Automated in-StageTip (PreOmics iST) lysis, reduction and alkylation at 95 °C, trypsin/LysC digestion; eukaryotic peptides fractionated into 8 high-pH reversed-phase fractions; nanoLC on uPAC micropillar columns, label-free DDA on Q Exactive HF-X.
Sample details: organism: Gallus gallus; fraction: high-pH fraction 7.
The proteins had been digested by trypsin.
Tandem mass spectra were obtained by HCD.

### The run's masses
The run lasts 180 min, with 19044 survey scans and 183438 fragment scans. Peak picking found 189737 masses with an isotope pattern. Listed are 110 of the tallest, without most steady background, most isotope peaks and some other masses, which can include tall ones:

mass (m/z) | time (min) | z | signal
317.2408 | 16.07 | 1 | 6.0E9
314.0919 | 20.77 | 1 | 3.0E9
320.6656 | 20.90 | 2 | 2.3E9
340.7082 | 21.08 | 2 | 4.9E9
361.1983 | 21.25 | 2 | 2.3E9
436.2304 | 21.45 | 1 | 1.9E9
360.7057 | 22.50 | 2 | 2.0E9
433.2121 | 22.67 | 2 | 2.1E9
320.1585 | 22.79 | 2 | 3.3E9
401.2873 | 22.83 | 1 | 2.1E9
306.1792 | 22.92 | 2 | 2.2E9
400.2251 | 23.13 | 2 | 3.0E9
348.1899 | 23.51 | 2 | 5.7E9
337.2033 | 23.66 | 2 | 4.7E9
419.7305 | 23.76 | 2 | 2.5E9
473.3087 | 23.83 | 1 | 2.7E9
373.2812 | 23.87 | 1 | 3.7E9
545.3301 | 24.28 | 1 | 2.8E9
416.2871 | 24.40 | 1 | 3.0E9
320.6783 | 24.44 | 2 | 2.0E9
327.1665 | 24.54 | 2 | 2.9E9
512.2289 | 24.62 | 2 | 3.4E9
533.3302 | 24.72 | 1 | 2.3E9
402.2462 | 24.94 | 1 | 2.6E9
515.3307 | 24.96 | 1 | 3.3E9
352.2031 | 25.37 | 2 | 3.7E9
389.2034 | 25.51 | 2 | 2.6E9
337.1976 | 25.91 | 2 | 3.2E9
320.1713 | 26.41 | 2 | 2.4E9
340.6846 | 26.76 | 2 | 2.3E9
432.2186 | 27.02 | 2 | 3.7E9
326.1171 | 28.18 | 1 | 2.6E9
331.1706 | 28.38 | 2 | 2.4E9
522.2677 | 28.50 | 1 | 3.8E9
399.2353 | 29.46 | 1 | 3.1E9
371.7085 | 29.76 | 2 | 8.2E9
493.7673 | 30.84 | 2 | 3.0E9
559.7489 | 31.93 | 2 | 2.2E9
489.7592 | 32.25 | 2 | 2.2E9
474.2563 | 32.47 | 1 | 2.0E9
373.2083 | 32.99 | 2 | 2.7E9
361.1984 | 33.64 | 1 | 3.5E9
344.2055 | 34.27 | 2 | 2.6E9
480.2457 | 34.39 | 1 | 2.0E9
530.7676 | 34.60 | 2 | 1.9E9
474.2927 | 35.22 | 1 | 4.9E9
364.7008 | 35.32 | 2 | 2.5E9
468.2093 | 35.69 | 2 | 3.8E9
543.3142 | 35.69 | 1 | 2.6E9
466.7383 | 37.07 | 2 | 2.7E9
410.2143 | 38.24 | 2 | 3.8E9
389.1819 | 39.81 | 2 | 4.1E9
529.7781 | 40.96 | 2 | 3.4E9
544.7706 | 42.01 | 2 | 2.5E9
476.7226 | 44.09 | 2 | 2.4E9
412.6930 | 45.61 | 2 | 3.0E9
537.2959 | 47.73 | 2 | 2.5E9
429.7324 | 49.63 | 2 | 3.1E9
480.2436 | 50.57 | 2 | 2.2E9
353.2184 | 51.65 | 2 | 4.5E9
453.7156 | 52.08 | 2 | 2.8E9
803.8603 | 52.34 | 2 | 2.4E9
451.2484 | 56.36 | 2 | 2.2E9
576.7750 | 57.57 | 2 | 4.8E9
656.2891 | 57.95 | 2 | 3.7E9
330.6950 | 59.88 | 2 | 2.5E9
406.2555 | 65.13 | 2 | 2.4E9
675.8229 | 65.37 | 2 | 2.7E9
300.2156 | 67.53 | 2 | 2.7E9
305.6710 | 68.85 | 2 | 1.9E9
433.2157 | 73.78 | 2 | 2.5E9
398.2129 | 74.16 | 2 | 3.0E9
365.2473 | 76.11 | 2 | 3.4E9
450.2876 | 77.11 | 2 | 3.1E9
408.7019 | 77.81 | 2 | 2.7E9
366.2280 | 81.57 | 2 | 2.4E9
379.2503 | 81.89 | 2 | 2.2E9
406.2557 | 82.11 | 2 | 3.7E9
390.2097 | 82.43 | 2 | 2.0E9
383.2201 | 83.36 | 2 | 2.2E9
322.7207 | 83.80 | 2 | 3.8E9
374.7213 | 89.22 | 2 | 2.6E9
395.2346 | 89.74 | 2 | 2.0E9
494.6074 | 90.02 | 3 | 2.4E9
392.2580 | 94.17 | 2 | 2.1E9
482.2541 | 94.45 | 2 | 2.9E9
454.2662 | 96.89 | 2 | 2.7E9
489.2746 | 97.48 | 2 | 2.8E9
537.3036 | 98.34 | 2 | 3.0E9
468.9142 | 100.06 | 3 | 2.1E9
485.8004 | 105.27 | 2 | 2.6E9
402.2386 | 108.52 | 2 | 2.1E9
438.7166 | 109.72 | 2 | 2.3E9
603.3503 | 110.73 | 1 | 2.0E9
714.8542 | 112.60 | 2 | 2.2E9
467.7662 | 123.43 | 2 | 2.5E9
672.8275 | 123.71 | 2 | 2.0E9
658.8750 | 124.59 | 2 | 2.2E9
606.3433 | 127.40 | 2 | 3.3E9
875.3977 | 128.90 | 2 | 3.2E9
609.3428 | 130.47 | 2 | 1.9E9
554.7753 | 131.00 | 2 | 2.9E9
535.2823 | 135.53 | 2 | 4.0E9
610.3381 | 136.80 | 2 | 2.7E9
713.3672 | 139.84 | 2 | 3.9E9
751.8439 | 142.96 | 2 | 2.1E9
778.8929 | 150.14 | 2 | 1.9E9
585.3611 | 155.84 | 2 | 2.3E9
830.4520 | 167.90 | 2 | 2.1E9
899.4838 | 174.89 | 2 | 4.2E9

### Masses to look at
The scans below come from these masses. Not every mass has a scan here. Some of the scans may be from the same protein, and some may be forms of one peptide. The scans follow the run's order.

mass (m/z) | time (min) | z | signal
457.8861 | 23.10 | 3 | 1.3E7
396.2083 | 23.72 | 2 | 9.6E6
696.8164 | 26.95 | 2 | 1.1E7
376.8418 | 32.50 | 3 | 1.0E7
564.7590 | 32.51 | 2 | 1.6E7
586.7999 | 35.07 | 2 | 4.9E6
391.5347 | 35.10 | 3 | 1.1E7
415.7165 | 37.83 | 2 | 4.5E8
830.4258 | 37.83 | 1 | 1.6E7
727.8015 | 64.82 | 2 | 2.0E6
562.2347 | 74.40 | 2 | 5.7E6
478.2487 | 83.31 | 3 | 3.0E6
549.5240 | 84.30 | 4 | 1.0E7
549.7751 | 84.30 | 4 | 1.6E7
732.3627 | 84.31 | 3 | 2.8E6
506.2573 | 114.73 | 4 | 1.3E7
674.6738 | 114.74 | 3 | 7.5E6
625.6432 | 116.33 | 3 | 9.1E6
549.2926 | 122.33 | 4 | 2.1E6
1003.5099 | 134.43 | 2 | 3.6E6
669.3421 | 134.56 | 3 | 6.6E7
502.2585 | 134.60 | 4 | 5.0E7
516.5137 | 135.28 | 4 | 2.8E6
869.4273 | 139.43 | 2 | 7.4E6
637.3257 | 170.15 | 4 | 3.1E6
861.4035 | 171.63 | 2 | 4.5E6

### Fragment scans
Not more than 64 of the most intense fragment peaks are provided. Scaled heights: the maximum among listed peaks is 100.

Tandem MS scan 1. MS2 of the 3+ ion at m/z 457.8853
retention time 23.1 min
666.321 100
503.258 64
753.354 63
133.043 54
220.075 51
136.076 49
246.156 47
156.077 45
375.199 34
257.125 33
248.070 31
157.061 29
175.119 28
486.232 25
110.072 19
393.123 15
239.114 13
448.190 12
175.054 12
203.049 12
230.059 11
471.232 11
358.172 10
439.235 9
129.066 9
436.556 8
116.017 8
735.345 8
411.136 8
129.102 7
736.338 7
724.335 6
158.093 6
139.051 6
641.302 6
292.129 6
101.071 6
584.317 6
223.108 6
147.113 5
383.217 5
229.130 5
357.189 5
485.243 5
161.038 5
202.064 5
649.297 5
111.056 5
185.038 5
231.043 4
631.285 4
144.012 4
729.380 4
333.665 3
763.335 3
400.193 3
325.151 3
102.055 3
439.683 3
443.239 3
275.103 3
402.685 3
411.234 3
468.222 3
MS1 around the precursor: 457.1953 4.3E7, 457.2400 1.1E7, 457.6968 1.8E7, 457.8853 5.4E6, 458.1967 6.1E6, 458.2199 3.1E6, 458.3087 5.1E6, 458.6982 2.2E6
Assignment: RDQALM(ox)EEHAR
Conf.: fairly confident
Source protein: Alpha-actinin-1 (ACTN1, P05094)
Assigned peaks: 101.071 is Imm-Q; 102.055 is Imm-E; 110.072 is Imm-H; 158.093 is y1-NH3; 175.119 is y1; 229.130 is y2-NH3; 246.156 is y2; 383.217 is y3; 400.193 is b3; 436.556 is p-CH4SO+++; 443.239 is a4; 471.232 is b4; 584.317 is b5; 641.302 is y5; 724.335 is y6-CH4SO

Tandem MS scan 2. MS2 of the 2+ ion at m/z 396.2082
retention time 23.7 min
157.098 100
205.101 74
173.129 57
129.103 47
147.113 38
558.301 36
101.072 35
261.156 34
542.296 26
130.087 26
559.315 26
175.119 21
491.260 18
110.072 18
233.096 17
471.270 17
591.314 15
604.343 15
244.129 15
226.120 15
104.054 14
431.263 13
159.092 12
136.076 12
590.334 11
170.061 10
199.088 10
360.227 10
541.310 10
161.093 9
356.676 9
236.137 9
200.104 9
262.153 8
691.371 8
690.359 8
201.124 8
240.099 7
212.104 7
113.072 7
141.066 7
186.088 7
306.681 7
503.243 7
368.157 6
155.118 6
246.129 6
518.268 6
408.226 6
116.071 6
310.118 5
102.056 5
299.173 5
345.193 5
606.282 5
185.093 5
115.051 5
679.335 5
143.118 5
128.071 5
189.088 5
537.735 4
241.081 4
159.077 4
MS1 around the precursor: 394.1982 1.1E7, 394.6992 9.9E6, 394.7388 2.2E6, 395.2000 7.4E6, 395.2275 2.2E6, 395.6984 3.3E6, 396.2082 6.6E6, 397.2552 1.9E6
Assignment: TMQAVNK
Conf.: confident
Source protein: Charged multivesicular body protein 2b (CHMP2B, Q5F3A2)
Assigned peaks: 101.072 is Imm-Q; 104.054 is Imm-M; 129.103 is y1-H2O; 130.087 is y1-NH3; 147.113 is y1; 205.101 is a2; 233.096 is b2; 244.129 is y2-NH3; 261.156 is y2; 299.173 is int(QAV); 360.227 is y3; 431.263 is y4; 542.296 is y5-NH3; 559.315 is y5; 690.359 is y6

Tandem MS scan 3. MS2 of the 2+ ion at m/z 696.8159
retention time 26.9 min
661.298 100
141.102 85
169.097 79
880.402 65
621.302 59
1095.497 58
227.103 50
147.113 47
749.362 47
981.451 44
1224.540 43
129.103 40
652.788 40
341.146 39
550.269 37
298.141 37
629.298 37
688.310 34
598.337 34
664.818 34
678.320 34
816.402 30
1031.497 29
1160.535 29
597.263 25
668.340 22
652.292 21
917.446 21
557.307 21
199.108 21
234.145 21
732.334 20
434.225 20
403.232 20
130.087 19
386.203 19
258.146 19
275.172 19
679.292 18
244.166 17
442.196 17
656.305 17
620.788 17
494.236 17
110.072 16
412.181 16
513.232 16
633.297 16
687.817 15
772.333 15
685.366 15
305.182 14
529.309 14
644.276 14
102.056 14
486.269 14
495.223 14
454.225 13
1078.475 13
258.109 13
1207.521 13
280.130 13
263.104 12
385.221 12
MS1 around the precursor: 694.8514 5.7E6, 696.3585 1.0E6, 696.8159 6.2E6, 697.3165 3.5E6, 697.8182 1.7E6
Assignment: APENTMQAM(ox)QQK
Conf.: confident
Source protein: Alpha-actinin-1 (ACTN1, P05094)
Assigned peaks: 102.056 is Imm-E; 129.103 is y1-H2O; 130.087 is y1-NH3; 141.102 is a2; 147.113 is y1; 169.097 is b2; 199.108 is int(PE-CO); 227.103 is int(PE); 258.146 is y2-NH3; 275.172 is y2; 280.130 is b3-H2O; 298.141 is b3; 341.146 is int(PEN); 385.221 is y3-H2O; 386.203 is y3-NH3; 403.232 is y3; 412.181 is b4; 442.196 is int(PENT); 486.269 is y4-CH4SO; 495.223 is b5-H2O; 513.232 is b5; 550.269 is y4; 557.307 is y5-CH4SO; 621.302 is y5; 629.298 is y11-CH4SO++; 644.276 is b6; 652.292 is y11-H2O++; 652.788 is y11-NH3++; 661.298 is y11++; 664.818 is p-CH4SO++; 685.366 is y6-CH4SO; 687.817 is p-H2O++; 688.310 is p-NH3++; 732.334 is y6-NH3; 749.362 is y6; 772.333 is b7; 816.402 is y7-CH4SO; 880.402 is y7; 917.446 is y8-CH4SO; 981.451 is y8; 1031.497 is y9-CH4SO; 1078.475 is y9-NH3; 1095.497 is y9; 1160.535 is y10-CH4SO; 1207.521 is y10-NH3; 1224.540 is y10

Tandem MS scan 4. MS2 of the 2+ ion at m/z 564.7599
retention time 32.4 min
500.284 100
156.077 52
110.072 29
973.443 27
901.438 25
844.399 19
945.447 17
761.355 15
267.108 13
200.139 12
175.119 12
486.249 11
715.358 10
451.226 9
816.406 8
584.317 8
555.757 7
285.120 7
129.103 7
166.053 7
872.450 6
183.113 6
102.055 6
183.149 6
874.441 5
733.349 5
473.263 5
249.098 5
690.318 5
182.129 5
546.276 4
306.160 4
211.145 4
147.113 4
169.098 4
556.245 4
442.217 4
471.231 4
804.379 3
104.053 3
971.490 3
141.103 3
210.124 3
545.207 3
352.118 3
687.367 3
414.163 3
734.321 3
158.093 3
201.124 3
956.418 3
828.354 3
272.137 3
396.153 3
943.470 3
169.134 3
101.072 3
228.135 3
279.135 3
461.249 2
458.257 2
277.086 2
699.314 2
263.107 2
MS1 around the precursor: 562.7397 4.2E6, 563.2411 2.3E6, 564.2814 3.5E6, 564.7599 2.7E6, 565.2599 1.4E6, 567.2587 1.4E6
Assignment: RDQALMEEH
Conf.: confident
Source protein: Alpha-actinin-1 (ACTN1, P05094)
Assigned peaks: 101.072 is Imm-Q; 102.055 is Imm-E; 104.053 is Imm-M; 110.072 is Imm-H; 156.077 is y1; 267.108 is y2-H2O; 272.137 is b2; 285.120 is y2; 396.153 is y3-H2O; 414.163 is y3; 471.231 is b4; 545.207 is y4; 555.757 is p-H2O++; 556.245 is p-NH3++; 584.317 is b5; 687.367 is a6; 715.358 is b6; 816.406 is a7; 844.399 is b7; 945.447 is a8; 956.418 is b8-NH3; 973.443 is b8

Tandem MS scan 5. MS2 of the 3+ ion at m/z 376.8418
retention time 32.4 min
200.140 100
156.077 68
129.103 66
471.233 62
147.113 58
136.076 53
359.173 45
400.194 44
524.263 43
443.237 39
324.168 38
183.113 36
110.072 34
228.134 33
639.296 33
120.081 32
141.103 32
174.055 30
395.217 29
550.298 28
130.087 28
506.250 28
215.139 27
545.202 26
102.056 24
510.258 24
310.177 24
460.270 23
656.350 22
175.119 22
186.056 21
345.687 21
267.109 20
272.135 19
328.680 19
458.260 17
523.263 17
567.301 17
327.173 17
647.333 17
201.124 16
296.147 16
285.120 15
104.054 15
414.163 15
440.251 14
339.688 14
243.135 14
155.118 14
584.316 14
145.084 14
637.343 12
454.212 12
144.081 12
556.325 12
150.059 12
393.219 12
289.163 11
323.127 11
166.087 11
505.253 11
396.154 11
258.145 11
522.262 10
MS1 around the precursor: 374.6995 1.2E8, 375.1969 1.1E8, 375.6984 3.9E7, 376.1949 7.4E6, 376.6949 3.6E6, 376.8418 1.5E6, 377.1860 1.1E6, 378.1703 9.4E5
The same neutral mass as scan 4, in a different charge state and at about the same time. The peaks in common include that scan's b2, b4, b5, y1, y2, y3 and y4.
Assignment: RDQALMEEH
Conf.: confident
Source protein: Alpha-actinin-1 (ACTN1, P05094)
Assigned peaks: 102.056 is Imm-E; 104.054 is Imm-M; 110.072 is Imm-H; 156.077 is y1; 267.109 is y2-H2O; 272.135 is b2; 285.120 is y2; 396.154 is y3-H2O; 400.194 is b3; 414.163 is y3; 443.237 is a4; 471.233 is b4; 545.202 is y4; 556.325 is a5; 584.316 is b5

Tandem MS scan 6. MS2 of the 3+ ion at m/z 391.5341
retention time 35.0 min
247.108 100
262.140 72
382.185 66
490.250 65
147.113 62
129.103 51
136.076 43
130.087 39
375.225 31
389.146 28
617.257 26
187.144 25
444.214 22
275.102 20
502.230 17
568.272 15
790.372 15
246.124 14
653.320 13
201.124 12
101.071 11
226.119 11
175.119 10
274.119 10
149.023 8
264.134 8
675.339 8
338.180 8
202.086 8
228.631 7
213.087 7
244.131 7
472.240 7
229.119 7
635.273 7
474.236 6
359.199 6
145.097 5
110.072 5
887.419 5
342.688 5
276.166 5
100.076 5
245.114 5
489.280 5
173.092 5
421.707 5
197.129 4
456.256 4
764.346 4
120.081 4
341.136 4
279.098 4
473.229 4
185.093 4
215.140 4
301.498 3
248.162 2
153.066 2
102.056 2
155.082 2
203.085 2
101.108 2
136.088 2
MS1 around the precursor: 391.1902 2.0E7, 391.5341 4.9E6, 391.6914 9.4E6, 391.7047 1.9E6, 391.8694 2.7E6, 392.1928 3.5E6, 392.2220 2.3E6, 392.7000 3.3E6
Assignment: ATLPDADK(cam)ER
Conf.: doubtful
Source protein: Alpha-actinin-1 (ACTN1, P05094), if the peptide is right
Assigned peaks: 102.056 is Imm-E; 145.097 is a2; 155.082 is b2-H2O; 173.092 is b2; 175.119 is y1; 338.180 is y5++; 444.214 is y7++; 489.280 is y3; 675.339 is y5; 790.372 is y6; 887.419 is y7

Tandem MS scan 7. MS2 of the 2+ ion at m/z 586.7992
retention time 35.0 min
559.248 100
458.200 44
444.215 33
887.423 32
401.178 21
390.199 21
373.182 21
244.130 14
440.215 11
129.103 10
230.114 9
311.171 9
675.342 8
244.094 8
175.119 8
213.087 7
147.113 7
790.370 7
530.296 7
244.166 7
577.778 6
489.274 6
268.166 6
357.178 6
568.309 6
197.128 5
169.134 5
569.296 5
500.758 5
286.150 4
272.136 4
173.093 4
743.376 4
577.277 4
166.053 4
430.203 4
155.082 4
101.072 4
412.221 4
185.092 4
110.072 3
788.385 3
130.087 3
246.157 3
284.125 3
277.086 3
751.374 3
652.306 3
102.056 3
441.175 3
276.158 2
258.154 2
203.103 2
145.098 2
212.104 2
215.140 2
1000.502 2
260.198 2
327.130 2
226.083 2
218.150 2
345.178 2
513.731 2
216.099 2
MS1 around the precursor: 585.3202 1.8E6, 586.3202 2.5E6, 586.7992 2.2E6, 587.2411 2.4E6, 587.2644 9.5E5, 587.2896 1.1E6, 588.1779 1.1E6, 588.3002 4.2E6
Assignment: ATLPDADK(cam)ER
Conf.: leaning
Source protein: Alpha-actinin-1 (ACTN1, P05094), if the peptide is right
Assigned peaks: 102.056 is Imm-E; 145.098 is a2; 155.082 is b2-H2O; 173.093 is b2; 175.119 is y1; 268.166 is b3-H2O; 284.125 is int(PDA); 286.150 is y2-H2O; 444.215 is y7++; 489.274 is y3; 500.758 is y8++; 569.296 is b6; 675.342 is y5; 790.370 is y6; 887.423 is y7; 1000.502 is y8

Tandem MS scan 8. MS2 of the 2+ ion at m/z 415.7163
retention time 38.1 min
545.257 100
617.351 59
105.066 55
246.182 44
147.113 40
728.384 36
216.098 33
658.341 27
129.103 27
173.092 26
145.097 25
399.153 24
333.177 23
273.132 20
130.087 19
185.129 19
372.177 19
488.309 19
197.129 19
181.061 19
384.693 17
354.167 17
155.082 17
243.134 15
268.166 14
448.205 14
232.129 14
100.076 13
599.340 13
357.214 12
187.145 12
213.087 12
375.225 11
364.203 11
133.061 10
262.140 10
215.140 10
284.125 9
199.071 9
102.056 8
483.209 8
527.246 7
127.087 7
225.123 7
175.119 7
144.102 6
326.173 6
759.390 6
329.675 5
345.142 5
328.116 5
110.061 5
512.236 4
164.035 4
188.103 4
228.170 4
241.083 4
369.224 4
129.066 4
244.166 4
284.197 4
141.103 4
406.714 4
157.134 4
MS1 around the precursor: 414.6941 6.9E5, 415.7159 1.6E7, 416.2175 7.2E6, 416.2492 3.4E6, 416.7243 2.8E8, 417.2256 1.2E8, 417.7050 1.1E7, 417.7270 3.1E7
Assignment: ATLPDADK
Conf.: confident
Source protein: Alpha-actinin-1 (ACTN1, P05094)
Assigned peaks: 129.103 is y1-H2O; 130.087 is y1-NH3; 145.097 is a2; 147.113 is y1; 155.082 is b2-H2O; 173.092 is b2; 262.140 is y2; 268.166 is b3-H2O; 273.132 is y5++; 284.125 is int(PDA); 326.173 is int(LPD); 329.675 is y6++; 333.177 is y3; 399.153 is int(PDAD); 406.714 is p-H2O++; 448.205 is y4; 527.246 is y5-H2O; 545.257 is y5; 658.341 is y6; 759.390 is y7

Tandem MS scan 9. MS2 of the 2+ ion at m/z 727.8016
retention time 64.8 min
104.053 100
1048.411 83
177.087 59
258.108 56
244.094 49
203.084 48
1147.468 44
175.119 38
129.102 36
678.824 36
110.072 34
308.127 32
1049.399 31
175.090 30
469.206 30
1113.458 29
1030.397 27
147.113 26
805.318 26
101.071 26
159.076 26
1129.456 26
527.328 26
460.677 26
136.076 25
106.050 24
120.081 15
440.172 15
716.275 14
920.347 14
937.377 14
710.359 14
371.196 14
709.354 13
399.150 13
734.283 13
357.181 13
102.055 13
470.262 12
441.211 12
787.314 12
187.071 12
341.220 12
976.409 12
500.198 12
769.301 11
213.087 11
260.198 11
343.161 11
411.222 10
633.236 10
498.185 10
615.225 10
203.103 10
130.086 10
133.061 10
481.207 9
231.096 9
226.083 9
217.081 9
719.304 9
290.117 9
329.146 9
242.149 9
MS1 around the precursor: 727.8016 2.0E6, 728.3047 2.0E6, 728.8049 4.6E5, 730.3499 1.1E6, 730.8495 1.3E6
Assignment: ETADTDTADQVMAS
Conf.: confident
Source protein: Alpha-actinin-1 (ACTN1, P05094)
Assigned peaks: 101.071 is Imm-Q; 102.055 is a1; 104.053 is Imm-M; 106.050 is y1; 159.076 is y2-H2O; 175.090 is int(MA-CO); 177.087 is y2; 187.071 is int(AD); 203.084 is int(MA); 203.103 is a2; 213.087 is b2-H2O; 217.081 is int(DT); 231.096 is b2; 244.094 is int(DQ); 290.117 is y3-H2O; 308.127 is y3; 343.161 is int(DQV); 399.150 is b4-H2O; 500.198 is b5-H2O; 615.225 is b6-H2O; 633.236 is b6; 716.275 is b7-H2O; 734.283 is b7; 787.314 is b8-H2O; 805.318 is b8; 920.347 is b9; 1030.397 is b10-H2O; 1048.411 is b10; 1129.456 is b11-H2O; 1147.468 is b11

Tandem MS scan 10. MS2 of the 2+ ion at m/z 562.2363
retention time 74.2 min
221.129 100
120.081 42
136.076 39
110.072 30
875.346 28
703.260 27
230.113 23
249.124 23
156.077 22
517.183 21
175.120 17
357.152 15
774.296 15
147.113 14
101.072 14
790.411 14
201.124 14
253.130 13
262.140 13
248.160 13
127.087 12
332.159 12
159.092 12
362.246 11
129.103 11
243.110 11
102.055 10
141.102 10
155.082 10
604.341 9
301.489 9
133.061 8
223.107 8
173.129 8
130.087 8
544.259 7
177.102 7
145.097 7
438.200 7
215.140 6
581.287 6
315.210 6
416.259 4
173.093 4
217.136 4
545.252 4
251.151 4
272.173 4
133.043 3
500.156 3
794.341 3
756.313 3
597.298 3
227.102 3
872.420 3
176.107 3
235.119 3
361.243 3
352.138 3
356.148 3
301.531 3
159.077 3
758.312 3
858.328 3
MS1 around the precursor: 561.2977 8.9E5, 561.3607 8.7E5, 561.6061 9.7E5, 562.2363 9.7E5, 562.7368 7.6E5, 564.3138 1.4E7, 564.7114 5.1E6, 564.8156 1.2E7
Assignment: TFTAWC(cam)NSH
Conf.: confident
Source protein: Alpha-actinin-1 (ACTN1, P05094) (or a close relative)
Assigned peaks: 110.072 is Imm-H; 120.081 is Imm-F; 133.043 is Imm-C(cam); 145.097 is int(TA-CO); 155.082 is int(TA-H2O); 156.077 is y1; 159.092 is Imm-W; 173.093 is int(TA); 221.129 is a2; 243.110 is y2; 249.124 is b2; 332.159 is b3-H2O; 352.138 is y5++; 357.152 is y3; 500.156 is y4-NH3; 517.183 is y4; 703.260 is y5; 774.296 is y6; 858.328 is y7-NH3; 875.346 is y7

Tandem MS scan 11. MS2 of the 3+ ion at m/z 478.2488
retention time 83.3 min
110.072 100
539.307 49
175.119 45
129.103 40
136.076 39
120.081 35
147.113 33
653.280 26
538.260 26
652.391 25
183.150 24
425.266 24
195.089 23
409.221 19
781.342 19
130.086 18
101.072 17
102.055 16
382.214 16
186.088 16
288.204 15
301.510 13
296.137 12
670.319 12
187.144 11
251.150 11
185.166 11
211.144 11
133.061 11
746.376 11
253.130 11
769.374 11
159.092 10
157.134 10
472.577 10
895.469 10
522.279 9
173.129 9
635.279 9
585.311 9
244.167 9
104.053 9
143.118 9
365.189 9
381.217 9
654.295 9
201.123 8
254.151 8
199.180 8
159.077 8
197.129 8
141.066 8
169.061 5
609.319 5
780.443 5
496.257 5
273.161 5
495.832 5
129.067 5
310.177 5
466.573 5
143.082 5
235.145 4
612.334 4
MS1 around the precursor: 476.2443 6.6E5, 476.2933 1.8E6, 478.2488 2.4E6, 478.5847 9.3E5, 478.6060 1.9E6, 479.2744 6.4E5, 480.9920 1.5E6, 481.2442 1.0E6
Assignment: HGTLEDQLNHLR
Conf.: confident
Source protein: Alpha-actinin-1 (ACTN1, P05094)
Assigned peaks: 101.072 is Imm-Q; 102.055 is Imm-E; 110.072 is Imm-H; 141.066 is int(GT-H2O); 159.077 is int(GT); 175.119 is y1; 195.089 is b2; 251.150 is int(HL); 288.204 is y2; 296.137 is b3; 382.214 is y6-NH3++; 409.221 is b4; 425.266 is y3; 472.577 is p-NH3+++; 522.279 is y4-NH3; 538.260 is b5; 539.307 is y4; 635.279 is b6-H2O; 652.391 is y5; 780.443 is y6; 781.342 is b7; 895.469 is y7

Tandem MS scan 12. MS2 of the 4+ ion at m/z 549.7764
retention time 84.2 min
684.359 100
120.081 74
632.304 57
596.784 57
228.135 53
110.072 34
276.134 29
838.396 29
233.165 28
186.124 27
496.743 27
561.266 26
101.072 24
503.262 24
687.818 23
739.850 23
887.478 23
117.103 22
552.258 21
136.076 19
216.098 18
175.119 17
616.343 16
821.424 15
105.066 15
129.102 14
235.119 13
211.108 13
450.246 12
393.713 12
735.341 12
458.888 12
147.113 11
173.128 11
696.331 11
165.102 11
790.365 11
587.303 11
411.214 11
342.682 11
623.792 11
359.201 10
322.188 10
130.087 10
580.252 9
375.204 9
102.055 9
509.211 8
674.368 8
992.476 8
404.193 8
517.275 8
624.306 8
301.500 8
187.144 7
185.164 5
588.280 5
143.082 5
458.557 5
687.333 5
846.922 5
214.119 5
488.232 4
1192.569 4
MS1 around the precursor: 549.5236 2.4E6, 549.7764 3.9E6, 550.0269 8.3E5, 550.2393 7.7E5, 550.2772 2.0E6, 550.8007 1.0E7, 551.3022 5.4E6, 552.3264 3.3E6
Assignment: VQFQLTSQAAEGNHPHQFR with an M+1 precursor
Conf.: confident
Source protein: Mitochondrial fission regulator 1 (MTFR1, Q9PTD5)
Assigned peaks: 101.072 is Imm-Q; 102.055 is Imm-E; 110.072 is Imm-H; 120.081 is Imm-F; 143.082 is int(AA); 175.119 is y1; 211.108 is b2-NH3; 216.098 is int(SQ); 228.135 is b2; 235.119 is int(HP); 276.134 is int(QF); 322.188 is y2; 342.682 is y5++; 375.204 is b3; 404.193 is int(QFQ); 411.214 is y6++; 450.246 is y3; 488.232 is y8-NH3++; 496.743 is y8++; 503.262 is b4; 517.275 is int(QFQL); 552.258 is y9-H2O++; 561.266 is y9++; 587.303 is y4; 588.280 is y10-NH3++; 596.784 is y10++; 616.343 is b5; 623.792 is y11-NH3++; 632.304 is y11++; 684.359 is y5; 687.333 is y12-H2O++; 687.818 is y12-NH3++; 696.331 is y12++; 739.850 is y13++; 790.365 is y14++; 821.424 is y6; 838.396 is y15-NH3++; 846.922 is y15++; 992.476 is y8; 1192.569 is y10

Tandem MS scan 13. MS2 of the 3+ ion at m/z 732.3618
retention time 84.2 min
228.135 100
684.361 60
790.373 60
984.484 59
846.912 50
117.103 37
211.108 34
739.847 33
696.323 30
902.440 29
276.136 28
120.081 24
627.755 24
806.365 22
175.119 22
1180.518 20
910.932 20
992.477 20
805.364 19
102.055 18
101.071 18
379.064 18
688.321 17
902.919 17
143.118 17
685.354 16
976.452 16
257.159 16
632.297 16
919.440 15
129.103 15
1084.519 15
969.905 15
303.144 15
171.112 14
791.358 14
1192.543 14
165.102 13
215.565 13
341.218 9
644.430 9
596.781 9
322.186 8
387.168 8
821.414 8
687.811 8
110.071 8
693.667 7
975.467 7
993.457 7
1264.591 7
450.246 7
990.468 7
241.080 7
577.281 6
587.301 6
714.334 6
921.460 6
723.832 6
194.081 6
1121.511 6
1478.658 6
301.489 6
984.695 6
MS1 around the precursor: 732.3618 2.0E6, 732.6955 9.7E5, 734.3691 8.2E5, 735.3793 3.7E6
Assignment: VQFQLTSQAAEGNHPHQFR
Conf.: confident
Source protein: Mitochondrial fission regulator 1 (MTFR1, Q9PTD5)
Assigned peaks: 101.071 is Imm-Q; 102.055 is Imm-E; 110.071 is Imm-H; 120.081 is Imm-F; 175.119 is y1; 211.108 is b2-NH3; 228.135 is b2; 276.136 is int(QF); 322.186 is y2; 450.246 is y3; 587.301 is y4; 596.781 is y10++; 632.297 is y11++; 684.361 is y5; 687.811 is y12-NH3++; 696.323 is y12++; 739.847 is y13++; 790.373 is y14++; 821.414 is y6; 846.912 is y15++; 902.440 is y16-NH3++; 910.932 is y16++; 975.467 is y8-NH3; 984.484 is y17++; 992.477 is y8; 1121.511 is y9; 1192.543 is y10

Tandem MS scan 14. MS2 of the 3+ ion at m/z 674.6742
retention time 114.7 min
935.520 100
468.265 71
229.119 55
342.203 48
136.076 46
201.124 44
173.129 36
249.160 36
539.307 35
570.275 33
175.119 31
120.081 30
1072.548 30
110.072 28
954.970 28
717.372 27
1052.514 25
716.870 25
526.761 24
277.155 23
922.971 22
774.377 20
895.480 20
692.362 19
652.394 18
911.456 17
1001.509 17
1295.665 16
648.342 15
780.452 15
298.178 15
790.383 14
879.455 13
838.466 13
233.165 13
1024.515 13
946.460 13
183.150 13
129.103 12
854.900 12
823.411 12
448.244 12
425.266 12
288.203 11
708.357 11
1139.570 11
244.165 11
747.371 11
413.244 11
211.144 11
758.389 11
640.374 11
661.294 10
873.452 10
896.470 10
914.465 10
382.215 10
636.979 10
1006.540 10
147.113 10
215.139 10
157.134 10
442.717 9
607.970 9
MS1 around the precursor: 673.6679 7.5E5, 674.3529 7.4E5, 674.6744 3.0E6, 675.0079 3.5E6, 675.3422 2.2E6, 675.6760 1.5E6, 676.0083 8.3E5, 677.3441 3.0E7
Against scan 11, the neutral mass is about 589.28 Da heavier. Recurring here: scan 11's y1, y2, y3, y4, y5, y6 and y7.
Assignment: ISIEM(ox)HGTLEDQLNHLR
Conf.: confident
Source protein: Alpha-actinin-1 (ACTN1, P05094)
Assigned peaks: 110.072 is Imm-H; 173.129 is a2; 175.119 is y1; 201.124 is b2; 288.203 is y2; 382.215 is y6-NH3++; 425.266 is y3; 448.244 is y7++; 539.307 is y4; 570.275 is y14+++; 607.970 is y15+++; 636.979 is y16+++; 648.342 is y11++; 652.394 is y5; 708.357 is y12-NH3++; 716.870 is y12++; 717.372 is y12++ isotope; 758.389 is y13-CH4SO++; 780.452 is y6; 790.383 is y13++; 854.900 is y14++; 879.455 is y15-CH4SO++; 895.480 is y7; 911.456 is y15++; 922.971 is y16-CH4SO++; 946.460 is y16-NH3++; 954.970 is y16++; 1024.515 is y8; 1295.665 is y11

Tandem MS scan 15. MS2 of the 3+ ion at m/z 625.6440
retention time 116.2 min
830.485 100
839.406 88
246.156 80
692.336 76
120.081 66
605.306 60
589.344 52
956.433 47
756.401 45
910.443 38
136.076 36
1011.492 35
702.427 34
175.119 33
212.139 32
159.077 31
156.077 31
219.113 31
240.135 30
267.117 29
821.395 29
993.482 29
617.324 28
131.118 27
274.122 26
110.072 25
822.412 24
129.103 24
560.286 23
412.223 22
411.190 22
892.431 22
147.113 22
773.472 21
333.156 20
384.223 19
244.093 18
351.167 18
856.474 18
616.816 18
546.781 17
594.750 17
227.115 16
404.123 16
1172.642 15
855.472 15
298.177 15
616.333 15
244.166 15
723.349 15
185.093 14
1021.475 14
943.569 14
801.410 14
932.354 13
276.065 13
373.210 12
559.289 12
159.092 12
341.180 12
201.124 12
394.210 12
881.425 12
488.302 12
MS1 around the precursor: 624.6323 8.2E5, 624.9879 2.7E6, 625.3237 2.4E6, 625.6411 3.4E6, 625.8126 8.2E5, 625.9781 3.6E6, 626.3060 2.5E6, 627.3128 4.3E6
Assignment: IC(cam)DQWDNLGALTQK(cam)R
Conf.: leaning
Source protein: Alpha-actinin-1 (ACTN1, P05094), if the peptide is right
Assigned peaks: 159.092 is Imm-W; 175.119 is y1; 274.122 is b2; 404.123 is int(C(cam)DQ); 488.302 is y3; 589.344 is y4; 702.427 is y5; 773.472 is y6; 801.410 is y13++; 830.485 is y7; 881.425 is y14++; 932.354 is b7; 943.569 is y8; 1172.642 is y10

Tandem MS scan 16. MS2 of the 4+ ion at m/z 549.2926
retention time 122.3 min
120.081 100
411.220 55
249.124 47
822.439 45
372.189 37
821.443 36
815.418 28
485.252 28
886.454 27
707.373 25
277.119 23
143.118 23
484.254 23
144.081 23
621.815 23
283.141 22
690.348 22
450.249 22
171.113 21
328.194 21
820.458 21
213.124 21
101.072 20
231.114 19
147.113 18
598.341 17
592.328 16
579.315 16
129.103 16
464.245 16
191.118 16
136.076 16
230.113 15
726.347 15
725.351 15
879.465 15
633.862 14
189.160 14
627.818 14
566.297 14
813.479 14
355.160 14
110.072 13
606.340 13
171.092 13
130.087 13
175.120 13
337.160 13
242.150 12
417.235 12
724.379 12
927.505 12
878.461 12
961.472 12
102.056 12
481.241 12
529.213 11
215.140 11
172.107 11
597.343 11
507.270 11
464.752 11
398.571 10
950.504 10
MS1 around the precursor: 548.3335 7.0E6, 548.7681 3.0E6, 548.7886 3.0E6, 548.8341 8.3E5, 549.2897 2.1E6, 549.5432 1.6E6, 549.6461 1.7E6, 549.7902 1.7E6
Assignment: IVHTIEEIQGLTTAHEQFK
Conf.: tentative
Source protein: Alpha-actinin-1 (ACTN1, P05094), if the peptide is right
Assigned peaks: 101.072 is Imm-Q; 102.056 is Imm-E; 110.072 is Imm-H; 120.081 is Imm-F; 129.103 is y1-H2O; 130.087 is y1-NH3; 147.113 is y1; 481.241 is y8++; 566.297 is y10++; 621.815 is y11-NH3++; 822.439 is b7; 878.461 is b16-NH3++; 961.472 is y8

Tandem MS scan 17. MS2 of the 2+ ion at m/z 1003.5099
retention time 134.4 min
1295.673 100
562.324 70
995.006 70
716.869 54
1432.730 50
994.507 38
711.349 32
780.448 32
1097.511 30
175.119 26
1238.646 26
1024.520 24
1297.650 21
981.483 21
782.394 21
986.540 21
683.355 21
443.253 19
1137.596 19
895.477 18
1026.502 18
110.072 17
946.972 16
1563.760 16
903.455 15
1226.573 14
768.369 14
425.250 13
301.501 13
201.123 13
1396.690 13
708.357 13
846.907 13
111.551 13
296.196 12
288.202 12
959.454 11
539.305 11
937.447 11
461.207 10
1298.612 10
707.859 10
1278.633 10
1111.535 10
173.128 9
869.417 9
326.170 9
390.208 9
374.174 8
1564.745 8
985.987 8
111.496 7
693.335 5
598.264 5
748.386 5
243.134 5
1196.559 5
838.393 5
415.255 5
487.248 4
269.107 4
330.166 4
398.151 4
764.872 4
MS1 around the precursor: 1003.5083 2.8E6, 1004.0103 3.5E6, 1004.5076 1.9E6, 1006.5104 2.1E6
Compared with scan 14, the neutral mass is about 16.00 Da lighter. Recurring here: scan 14's y1, y2, y4, y6, y7, y8, y11 and y12++. Moved by the same mass, divided by the ion's charge: that scan's y13++ to 782.394, y14++ to 846.907, y15++ to 903.455, y16++ to 946.972.
Assignment: ISIEMHGTLEDQLNHLR
Conf.: confident
Source protein: Alpha-actinin-1 (ACTN1, P05094)
Assigned peaks: 110.072 is Imm-H; 173.128 is a2; 175.119 is y1; 201.123 is b2; 243.134 is int(IE); 269.107 is int(MH); 288.202 is y2; 296.196 is b3-H2O; 330.166 is int(SIE); 374.174 is int(IEM); 398.151 is int(EMH); 415.255 is a4; 443.253 is b4; 461.207 is int(SIEM); 539.305 is y4; 683.355 is a6; 693.335 is b6-H2O; 707.859 is y12-H2O++; 708.357 is y12-NH3++; 711.349 is b6; 716.869 is y12++; 768.369 is b7; 780.448 is y6; 782.394 is y13++; 838.393 is y14-NH3++; 846.907 is y14++; 869.417 is b8; 895.477 is y7; 903.455 is y15++; 946.972 is y16++; 994.507 is p-H2O++; 995.006 is p-NH3++; 1024.520 is y8; 1111.535 is b10; 1137.596 is y9; 1226.573 is b11; 1238.646 is y10; 1278.633 is y11-NH3; 1295.673 is y11; 1432.730 is y12; 1563.760 is y13; 1564.745 is b14-NH3

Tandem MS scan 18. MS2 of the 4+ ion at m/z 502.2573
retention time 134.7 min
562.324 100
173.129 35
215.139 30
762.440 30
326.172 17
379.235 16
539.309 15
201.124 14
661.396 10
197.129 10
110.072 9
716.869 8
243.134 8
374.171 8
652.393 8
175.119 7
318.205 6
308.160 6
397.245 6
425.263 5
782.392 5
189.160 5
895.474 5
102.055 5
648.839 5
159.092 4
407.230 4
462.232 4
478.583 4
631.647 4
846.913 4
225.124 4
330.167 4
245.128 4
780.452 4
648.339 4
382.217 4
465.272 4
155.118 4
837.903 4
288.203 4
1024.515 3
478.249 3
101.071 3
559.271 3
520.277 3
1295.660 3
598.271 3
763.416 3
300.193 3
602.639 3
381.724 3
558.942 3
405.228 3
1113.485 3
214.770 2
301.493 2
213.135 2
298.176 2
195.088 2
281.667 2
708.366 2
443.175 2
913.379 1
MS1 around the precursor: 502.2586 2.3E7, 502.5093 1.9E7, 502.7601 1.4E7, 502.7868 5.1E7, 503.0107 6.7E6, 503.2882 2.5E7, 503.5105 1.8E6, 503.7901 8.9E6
The same neutral mass as scan 17, at another charge and at about the same time. The peaks in common include that scan's y4, y6, y7, y8, y11, y12++, y13++ and y14++.
Assignment: ISIEMHGTLEDQLNHLR
Conf.: confident
Source protein: Alpha-actinin-1 (ACTN1, P05094)
Assigned peaks: 101.071 is Imm-Q; 102.055 is Imm-E; 110.072 is Imm-H; 173.129 is a2; 175.119 is y1; 201.124 is b2; 213.135 is y3++; 288.203 is y2; 330.167 is int(SIE); 382.217 is y6-NH3++; 425.263 is y3; 478.249 is y12+++; 478.583 is y12+++ isotope; 539.309 is y4; 602.639 is y15+++; 631.647 is y16+++; 648.339 is y11++; 648.839 is y11++ isotope; 652.393 is y5; 716.869 is y12++; 763.416 is y6-NH3; 780.452 is y6; 782.392 is y13++; 837.903 is y14-H2O++; 846.913 is y14++; 895.474 is y7; 1024.515 is y8; 1295.660 is y11

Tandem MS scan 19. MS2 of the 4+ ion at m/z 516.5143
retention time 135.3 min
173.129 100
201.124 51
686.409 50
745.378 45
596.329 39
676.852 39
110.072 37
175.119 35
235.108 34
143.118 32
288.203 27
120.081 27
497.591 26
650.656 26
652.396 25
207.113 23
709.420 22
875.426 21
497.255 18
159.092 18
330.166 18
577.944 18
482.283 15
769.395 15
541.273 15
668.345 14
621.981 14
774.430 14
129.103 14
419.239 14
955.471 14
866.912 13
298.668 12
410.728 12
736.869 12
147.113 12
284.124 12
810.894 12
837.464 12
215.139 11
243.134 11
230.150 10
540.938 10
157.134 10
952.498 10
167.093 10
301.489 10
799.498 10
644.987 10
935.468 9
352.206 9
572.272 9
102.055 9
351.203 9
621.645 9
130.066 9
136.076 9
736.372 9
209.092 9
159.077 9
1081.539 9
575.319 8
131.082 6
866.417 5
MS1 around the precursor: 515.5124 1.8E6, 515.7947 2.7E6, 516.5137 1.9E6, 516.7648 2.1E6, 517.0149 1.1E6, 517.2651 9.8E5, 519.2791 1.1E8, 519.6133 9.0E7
Against scan 17, this peptide measures about 57.02 Da heavier. The peaks in common include that scan's b2, y1 and y2. Shifted by that mass, divided by the ion's charge: that scan's y4 to 596.329, y6 to 837.464, y7 to 952.498, y8 to 1081.539, y12++ to 745.378.
Assignment: ISIEMHGTLEDQLNH(cam)LR
Conf.: fairly confident
Source protein: Alpha-actinin-1 (ACTN1, P05094)
Assigned peaks: 102.055 is Imm-E; 110.072 is Imm-H; 131.082 is int(GT-CO); 159.077 is int(GT); 173.129 is a2; 175.119 is y1; 201.124 is b2; 215.139 is int(TL); 243.134 is int(IE); 288.203 is y2; 298.668 is y4++; 330.166 is int(SIE); 410.728 is y6-NH3++; 419.239 is y6++; 482.283 is y3; 497.255 is y12+++; 497.591 is y12+++ isotope; 540.938 is y13+++; 541.273 is y8++; 596.329 is y4; 621.645 is y15+++; 621.981 is y15+++ isotope; 650.656 is y16+++; 668.345 is y11-NH3++; 676.852 is y11++; 709.420 is y5; 736.372 is y12-H2O++; 736.869 is y12-NH3++; 745.378 is y12++; 810.894 is y13++; 837.464 is y6; 866.417 is y14-H2O++; 866.912 is y14-NH3++; 875.426 is y14++; 935.468 is y7-NH3; 952.498 is y7; 1081.539 is y8

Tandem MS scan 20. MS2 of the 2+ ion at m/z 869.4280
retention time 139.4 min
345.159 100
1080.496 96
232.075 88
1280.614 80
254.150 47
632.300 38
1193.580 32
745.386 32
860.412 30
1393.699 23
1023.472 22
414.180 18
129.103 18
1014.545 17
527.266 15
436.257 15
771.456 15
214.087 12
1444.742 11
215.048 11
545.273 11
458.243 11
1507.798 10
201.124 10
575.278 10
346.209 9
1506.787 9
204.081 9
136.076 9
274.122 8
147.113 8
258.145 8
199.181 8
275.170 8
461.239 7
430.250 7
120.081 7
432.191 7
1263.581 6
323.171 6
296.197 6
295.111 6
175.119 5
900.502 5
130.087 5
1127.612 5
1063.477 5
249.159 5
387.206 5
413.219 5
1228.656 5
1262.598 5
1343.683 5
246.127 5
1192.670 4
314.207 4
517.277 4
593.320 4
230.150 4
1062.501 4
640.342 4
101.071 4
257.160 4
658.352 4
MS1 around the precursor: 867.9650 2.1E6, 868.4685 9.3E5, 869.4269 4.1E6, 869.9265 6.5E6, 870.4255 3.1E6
Assignment: AC(cam)LISLGYDIGNDAQK
Conf.: confident
Source protein: a variant or close relative of Alpha-actinin-1 (ACTN1, P05094)
Assigned peaks: 101.071 is Imm-Q; 129.103 is y1-H2O; 130.087 is y1-NH3; 136.076 is Imm-Y; 147.113 is y1; 201.124 is int(IS); 204.081 is a2; 232.075 is b2; 246.127 is int(C(cam)L-CO); 257.160 is y2-H2O; 258.145 is y2-NH3; 274.122 is int(C(cam)L); 275.170 is y2; 296.197 is int(LIS-H2O); 314.207 is int(LIS); 345.159 is b3; 346.209 is y3; 387.206 is int(C(cam)LI); 430.250 is a4; 458.243 is b4; 461.239 is y4; 517.277 is a5; 527.266 is b5-H2O; 545.273 is b5; 575.278 is y5; 632.300 is y6; 745.386 is y7; 860.412 is y8; 1023.472 is y9; 1063.477 is y10-NH3; 1080.496 is y10; 1193.580 is y11; 1262.598 is y12-H2O; 1263.581 is y12-NH3; 1280.614 is y12; 1393.699 is y13; 1506.787 is y14; 1507.798 is y14 isotope
Probable second peptide in the scan: FM(ox)TDTINEPILLC(cam)R [z=2] - 175.119 is y1; 295.111 is b2; 771.456 is y6; 900.502 is y7; 1014.545 is y8; 1444.742 is y12

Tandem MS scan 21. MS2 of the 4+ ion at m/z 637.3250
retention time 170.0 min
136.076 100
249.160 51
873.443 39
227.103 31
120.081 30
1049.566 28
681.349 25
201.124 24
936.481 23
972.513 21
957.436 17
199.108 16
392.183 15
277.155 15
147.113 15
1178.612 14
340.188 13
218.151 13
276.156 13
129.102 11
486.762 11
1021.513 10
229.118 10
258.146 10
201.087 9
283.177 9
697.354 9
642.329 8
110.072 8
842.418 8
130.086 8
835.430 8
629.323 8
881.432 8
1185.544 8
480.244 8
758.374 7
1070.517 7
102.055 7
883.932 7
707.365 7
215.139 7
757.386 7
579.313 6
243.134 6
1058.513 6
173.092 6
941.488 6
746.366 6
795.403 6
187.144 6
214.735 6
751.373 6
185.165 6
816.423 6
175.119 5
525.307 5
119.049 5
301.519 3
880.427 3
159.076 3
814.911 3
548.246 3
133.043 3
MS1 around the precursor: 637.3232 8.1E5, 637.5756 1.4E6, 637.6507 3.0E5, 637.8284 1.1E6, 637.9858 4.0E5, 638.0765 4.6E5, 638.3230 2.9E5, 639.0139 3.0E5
Assignment: YLDIPK(cam)MLDAEDIVGTARPDEK
Conf.: leaning
Source protein: Alpha-actinin-1 (ACTN1, P05094), if the peptide is right
Assigned peaks: 102.055 is Imm-E; 129.102 is y1-H2O; 130.086 is y1-NH3; 136.076 is Imm-Y; 147.113 is y1; 159.076 is int(GT); 173.092 is int(TA); 201.087 is int(AE); 201.124 is int(LD-CO); 229.118 is int(LD); 249.160 is a2; 258.146 is y2-H2O; 276.156 is y2; 277.155 is b2; 283.177 is int(PK(cam)); 392.183 is b3; 486.762 is y9++; 642.329 is int(PK(cam)MLD); 681.349 is y18+++; 697.354 is y6-H2O; 757.386 is y20+++; 758.374 is y14++; 814.911 is y15++; 816.423 is y7; 873.443 is y8; 880.427 is y16++; 972.513 is y9; 1021.513 is y18++

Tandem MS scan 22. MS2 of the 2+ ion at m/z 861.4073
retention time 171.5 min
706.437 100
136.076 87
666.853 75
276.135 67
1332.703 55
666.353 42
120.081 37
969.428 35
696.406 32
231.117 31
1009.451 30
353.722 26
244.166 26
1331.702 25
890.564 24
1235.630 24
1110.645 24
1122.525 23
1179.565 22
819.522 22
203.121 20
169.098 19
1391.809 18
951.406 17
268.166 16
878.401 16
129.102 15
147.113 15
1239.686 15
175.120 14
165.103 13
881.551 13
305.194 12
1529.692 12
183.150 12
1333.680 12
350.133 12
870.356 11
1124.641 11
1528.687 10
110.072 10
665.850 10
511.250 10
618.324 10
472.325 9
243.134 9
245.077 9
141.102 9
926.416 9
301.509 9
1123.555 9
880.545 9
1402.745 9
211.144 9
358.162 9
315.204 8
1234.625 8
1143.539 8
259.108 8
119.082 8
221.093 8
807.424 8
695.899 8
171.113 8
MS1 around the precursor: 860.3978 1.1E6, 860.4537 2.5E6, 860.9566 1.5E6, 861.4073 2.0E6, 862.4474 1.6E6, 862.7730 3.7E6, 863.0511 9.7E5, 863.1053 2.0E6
Assignment: EDLELIMNEMEISR
Conf.: fairly confident
Source protein: Huntingtin interacting protein K (HYPK, E1BWS9)
Assigned peaks: 175.120 is y1; 245.077 is b2; 358.162 is b3; 878.401 is y7; 1009.451 is y8; 1122.525 is y9; 1235.630 is y10; 1529.692 is b13-H2O

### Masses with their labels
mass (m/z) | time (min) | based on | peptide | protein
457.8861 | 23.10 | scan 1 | RDQALM(ox)EEHAR | ACTN1
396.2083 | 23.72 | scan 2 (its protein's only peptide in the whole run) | TMQAVNK | CHMP2B (rests on one peptide)
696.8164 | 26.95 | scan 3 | APENTMQAM(ox)QQK | ACTN1
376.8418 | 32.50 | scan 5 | RDQALMEEH | ACTN1
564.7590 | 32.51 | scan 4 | RDQALMEEH | ACTN1
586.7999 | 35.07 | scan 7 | ATLPDADK(cam)ER (uncertain) | ACTN1, if the peptide is right
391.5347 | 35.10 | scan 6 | ATLPDADK(cam)ER (only a guess) | ACTN1, if the peptide is right
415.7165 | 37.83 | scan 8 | ATLPDADK | ACTN1
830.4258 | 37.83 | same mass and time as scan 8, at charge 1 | ATLPDADK | ACTN1
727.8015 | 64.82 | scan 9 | ETADTDTADQVMAS | ACTN1
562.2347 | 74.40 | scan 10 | TFTAWC(cam)NSH | ACTN1 (or a close relative)
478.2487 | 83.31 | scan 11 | HGTLEDQLNHLR | ACTN1
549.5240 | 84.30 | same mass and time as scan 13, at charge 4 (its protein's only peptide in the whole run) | VQFQLTSQAAEGNHPHQFR | MTFR1 (rests on one peptide)
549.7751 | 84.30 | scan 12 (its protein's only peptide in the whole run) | VQFQLTSQAAEGNHPHQFR with an M+1 precursor | MTFR1 (rests on one peptide)
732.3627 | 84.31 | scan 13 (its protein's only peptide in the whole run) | VQFQLTSQAAEGNHPHQFR | MTFR1 (rests on one peptide)
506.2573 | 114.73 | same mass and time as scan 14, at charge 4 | ISIEM(ox)HGTLEDQLNHLR | ACTN1
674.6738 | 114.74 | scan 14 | ISIEM(ox)HGTLEDQLNHLR | ACTN1
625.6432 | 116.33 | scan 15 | IC(cam)DQWDNLGALTQK(cam)R (uncertain) | ACTN1, if the peptide is right
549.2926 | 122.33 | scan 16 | IVHTIEEIQGLTTAHEQFK (uncertain) | ACTN1, if the peptide is right
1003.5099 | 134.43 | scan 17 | ISIEMHGTLEDQLNHLR | ACTN1
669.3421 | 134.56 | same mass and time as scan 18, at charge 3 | ISIEMHGTLEDQLNHLR | ACTN1
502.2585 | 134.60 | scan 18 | ISIEMHGTLEDQLNHLR | ACTN1
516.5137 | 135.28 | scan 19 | ISIEMHGTLEDQLNH(cam)LR | ACTN1
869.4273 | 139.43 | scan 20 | AC(cam)LISLGYDIGNDAQK | a variant or close relative of ACTN1
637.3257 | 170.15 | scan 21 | YLDIPK(cam)MLDAEDIVGTARPDEK (uncertain) | ACTN1, if the peptide is right
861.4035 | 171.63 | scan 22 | EDLELIMNEMEISR | HYPK

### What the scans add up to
- Scans 1, 3, 4, 5, 8, 9, 10, 11, 14, 17, 18, 19 and 20: 9 peptides of Alpha-actinin-1 (ACTN1, P05094) or of its close relatives. Scans 6, 7, 15, 16 and 21 may belong here too.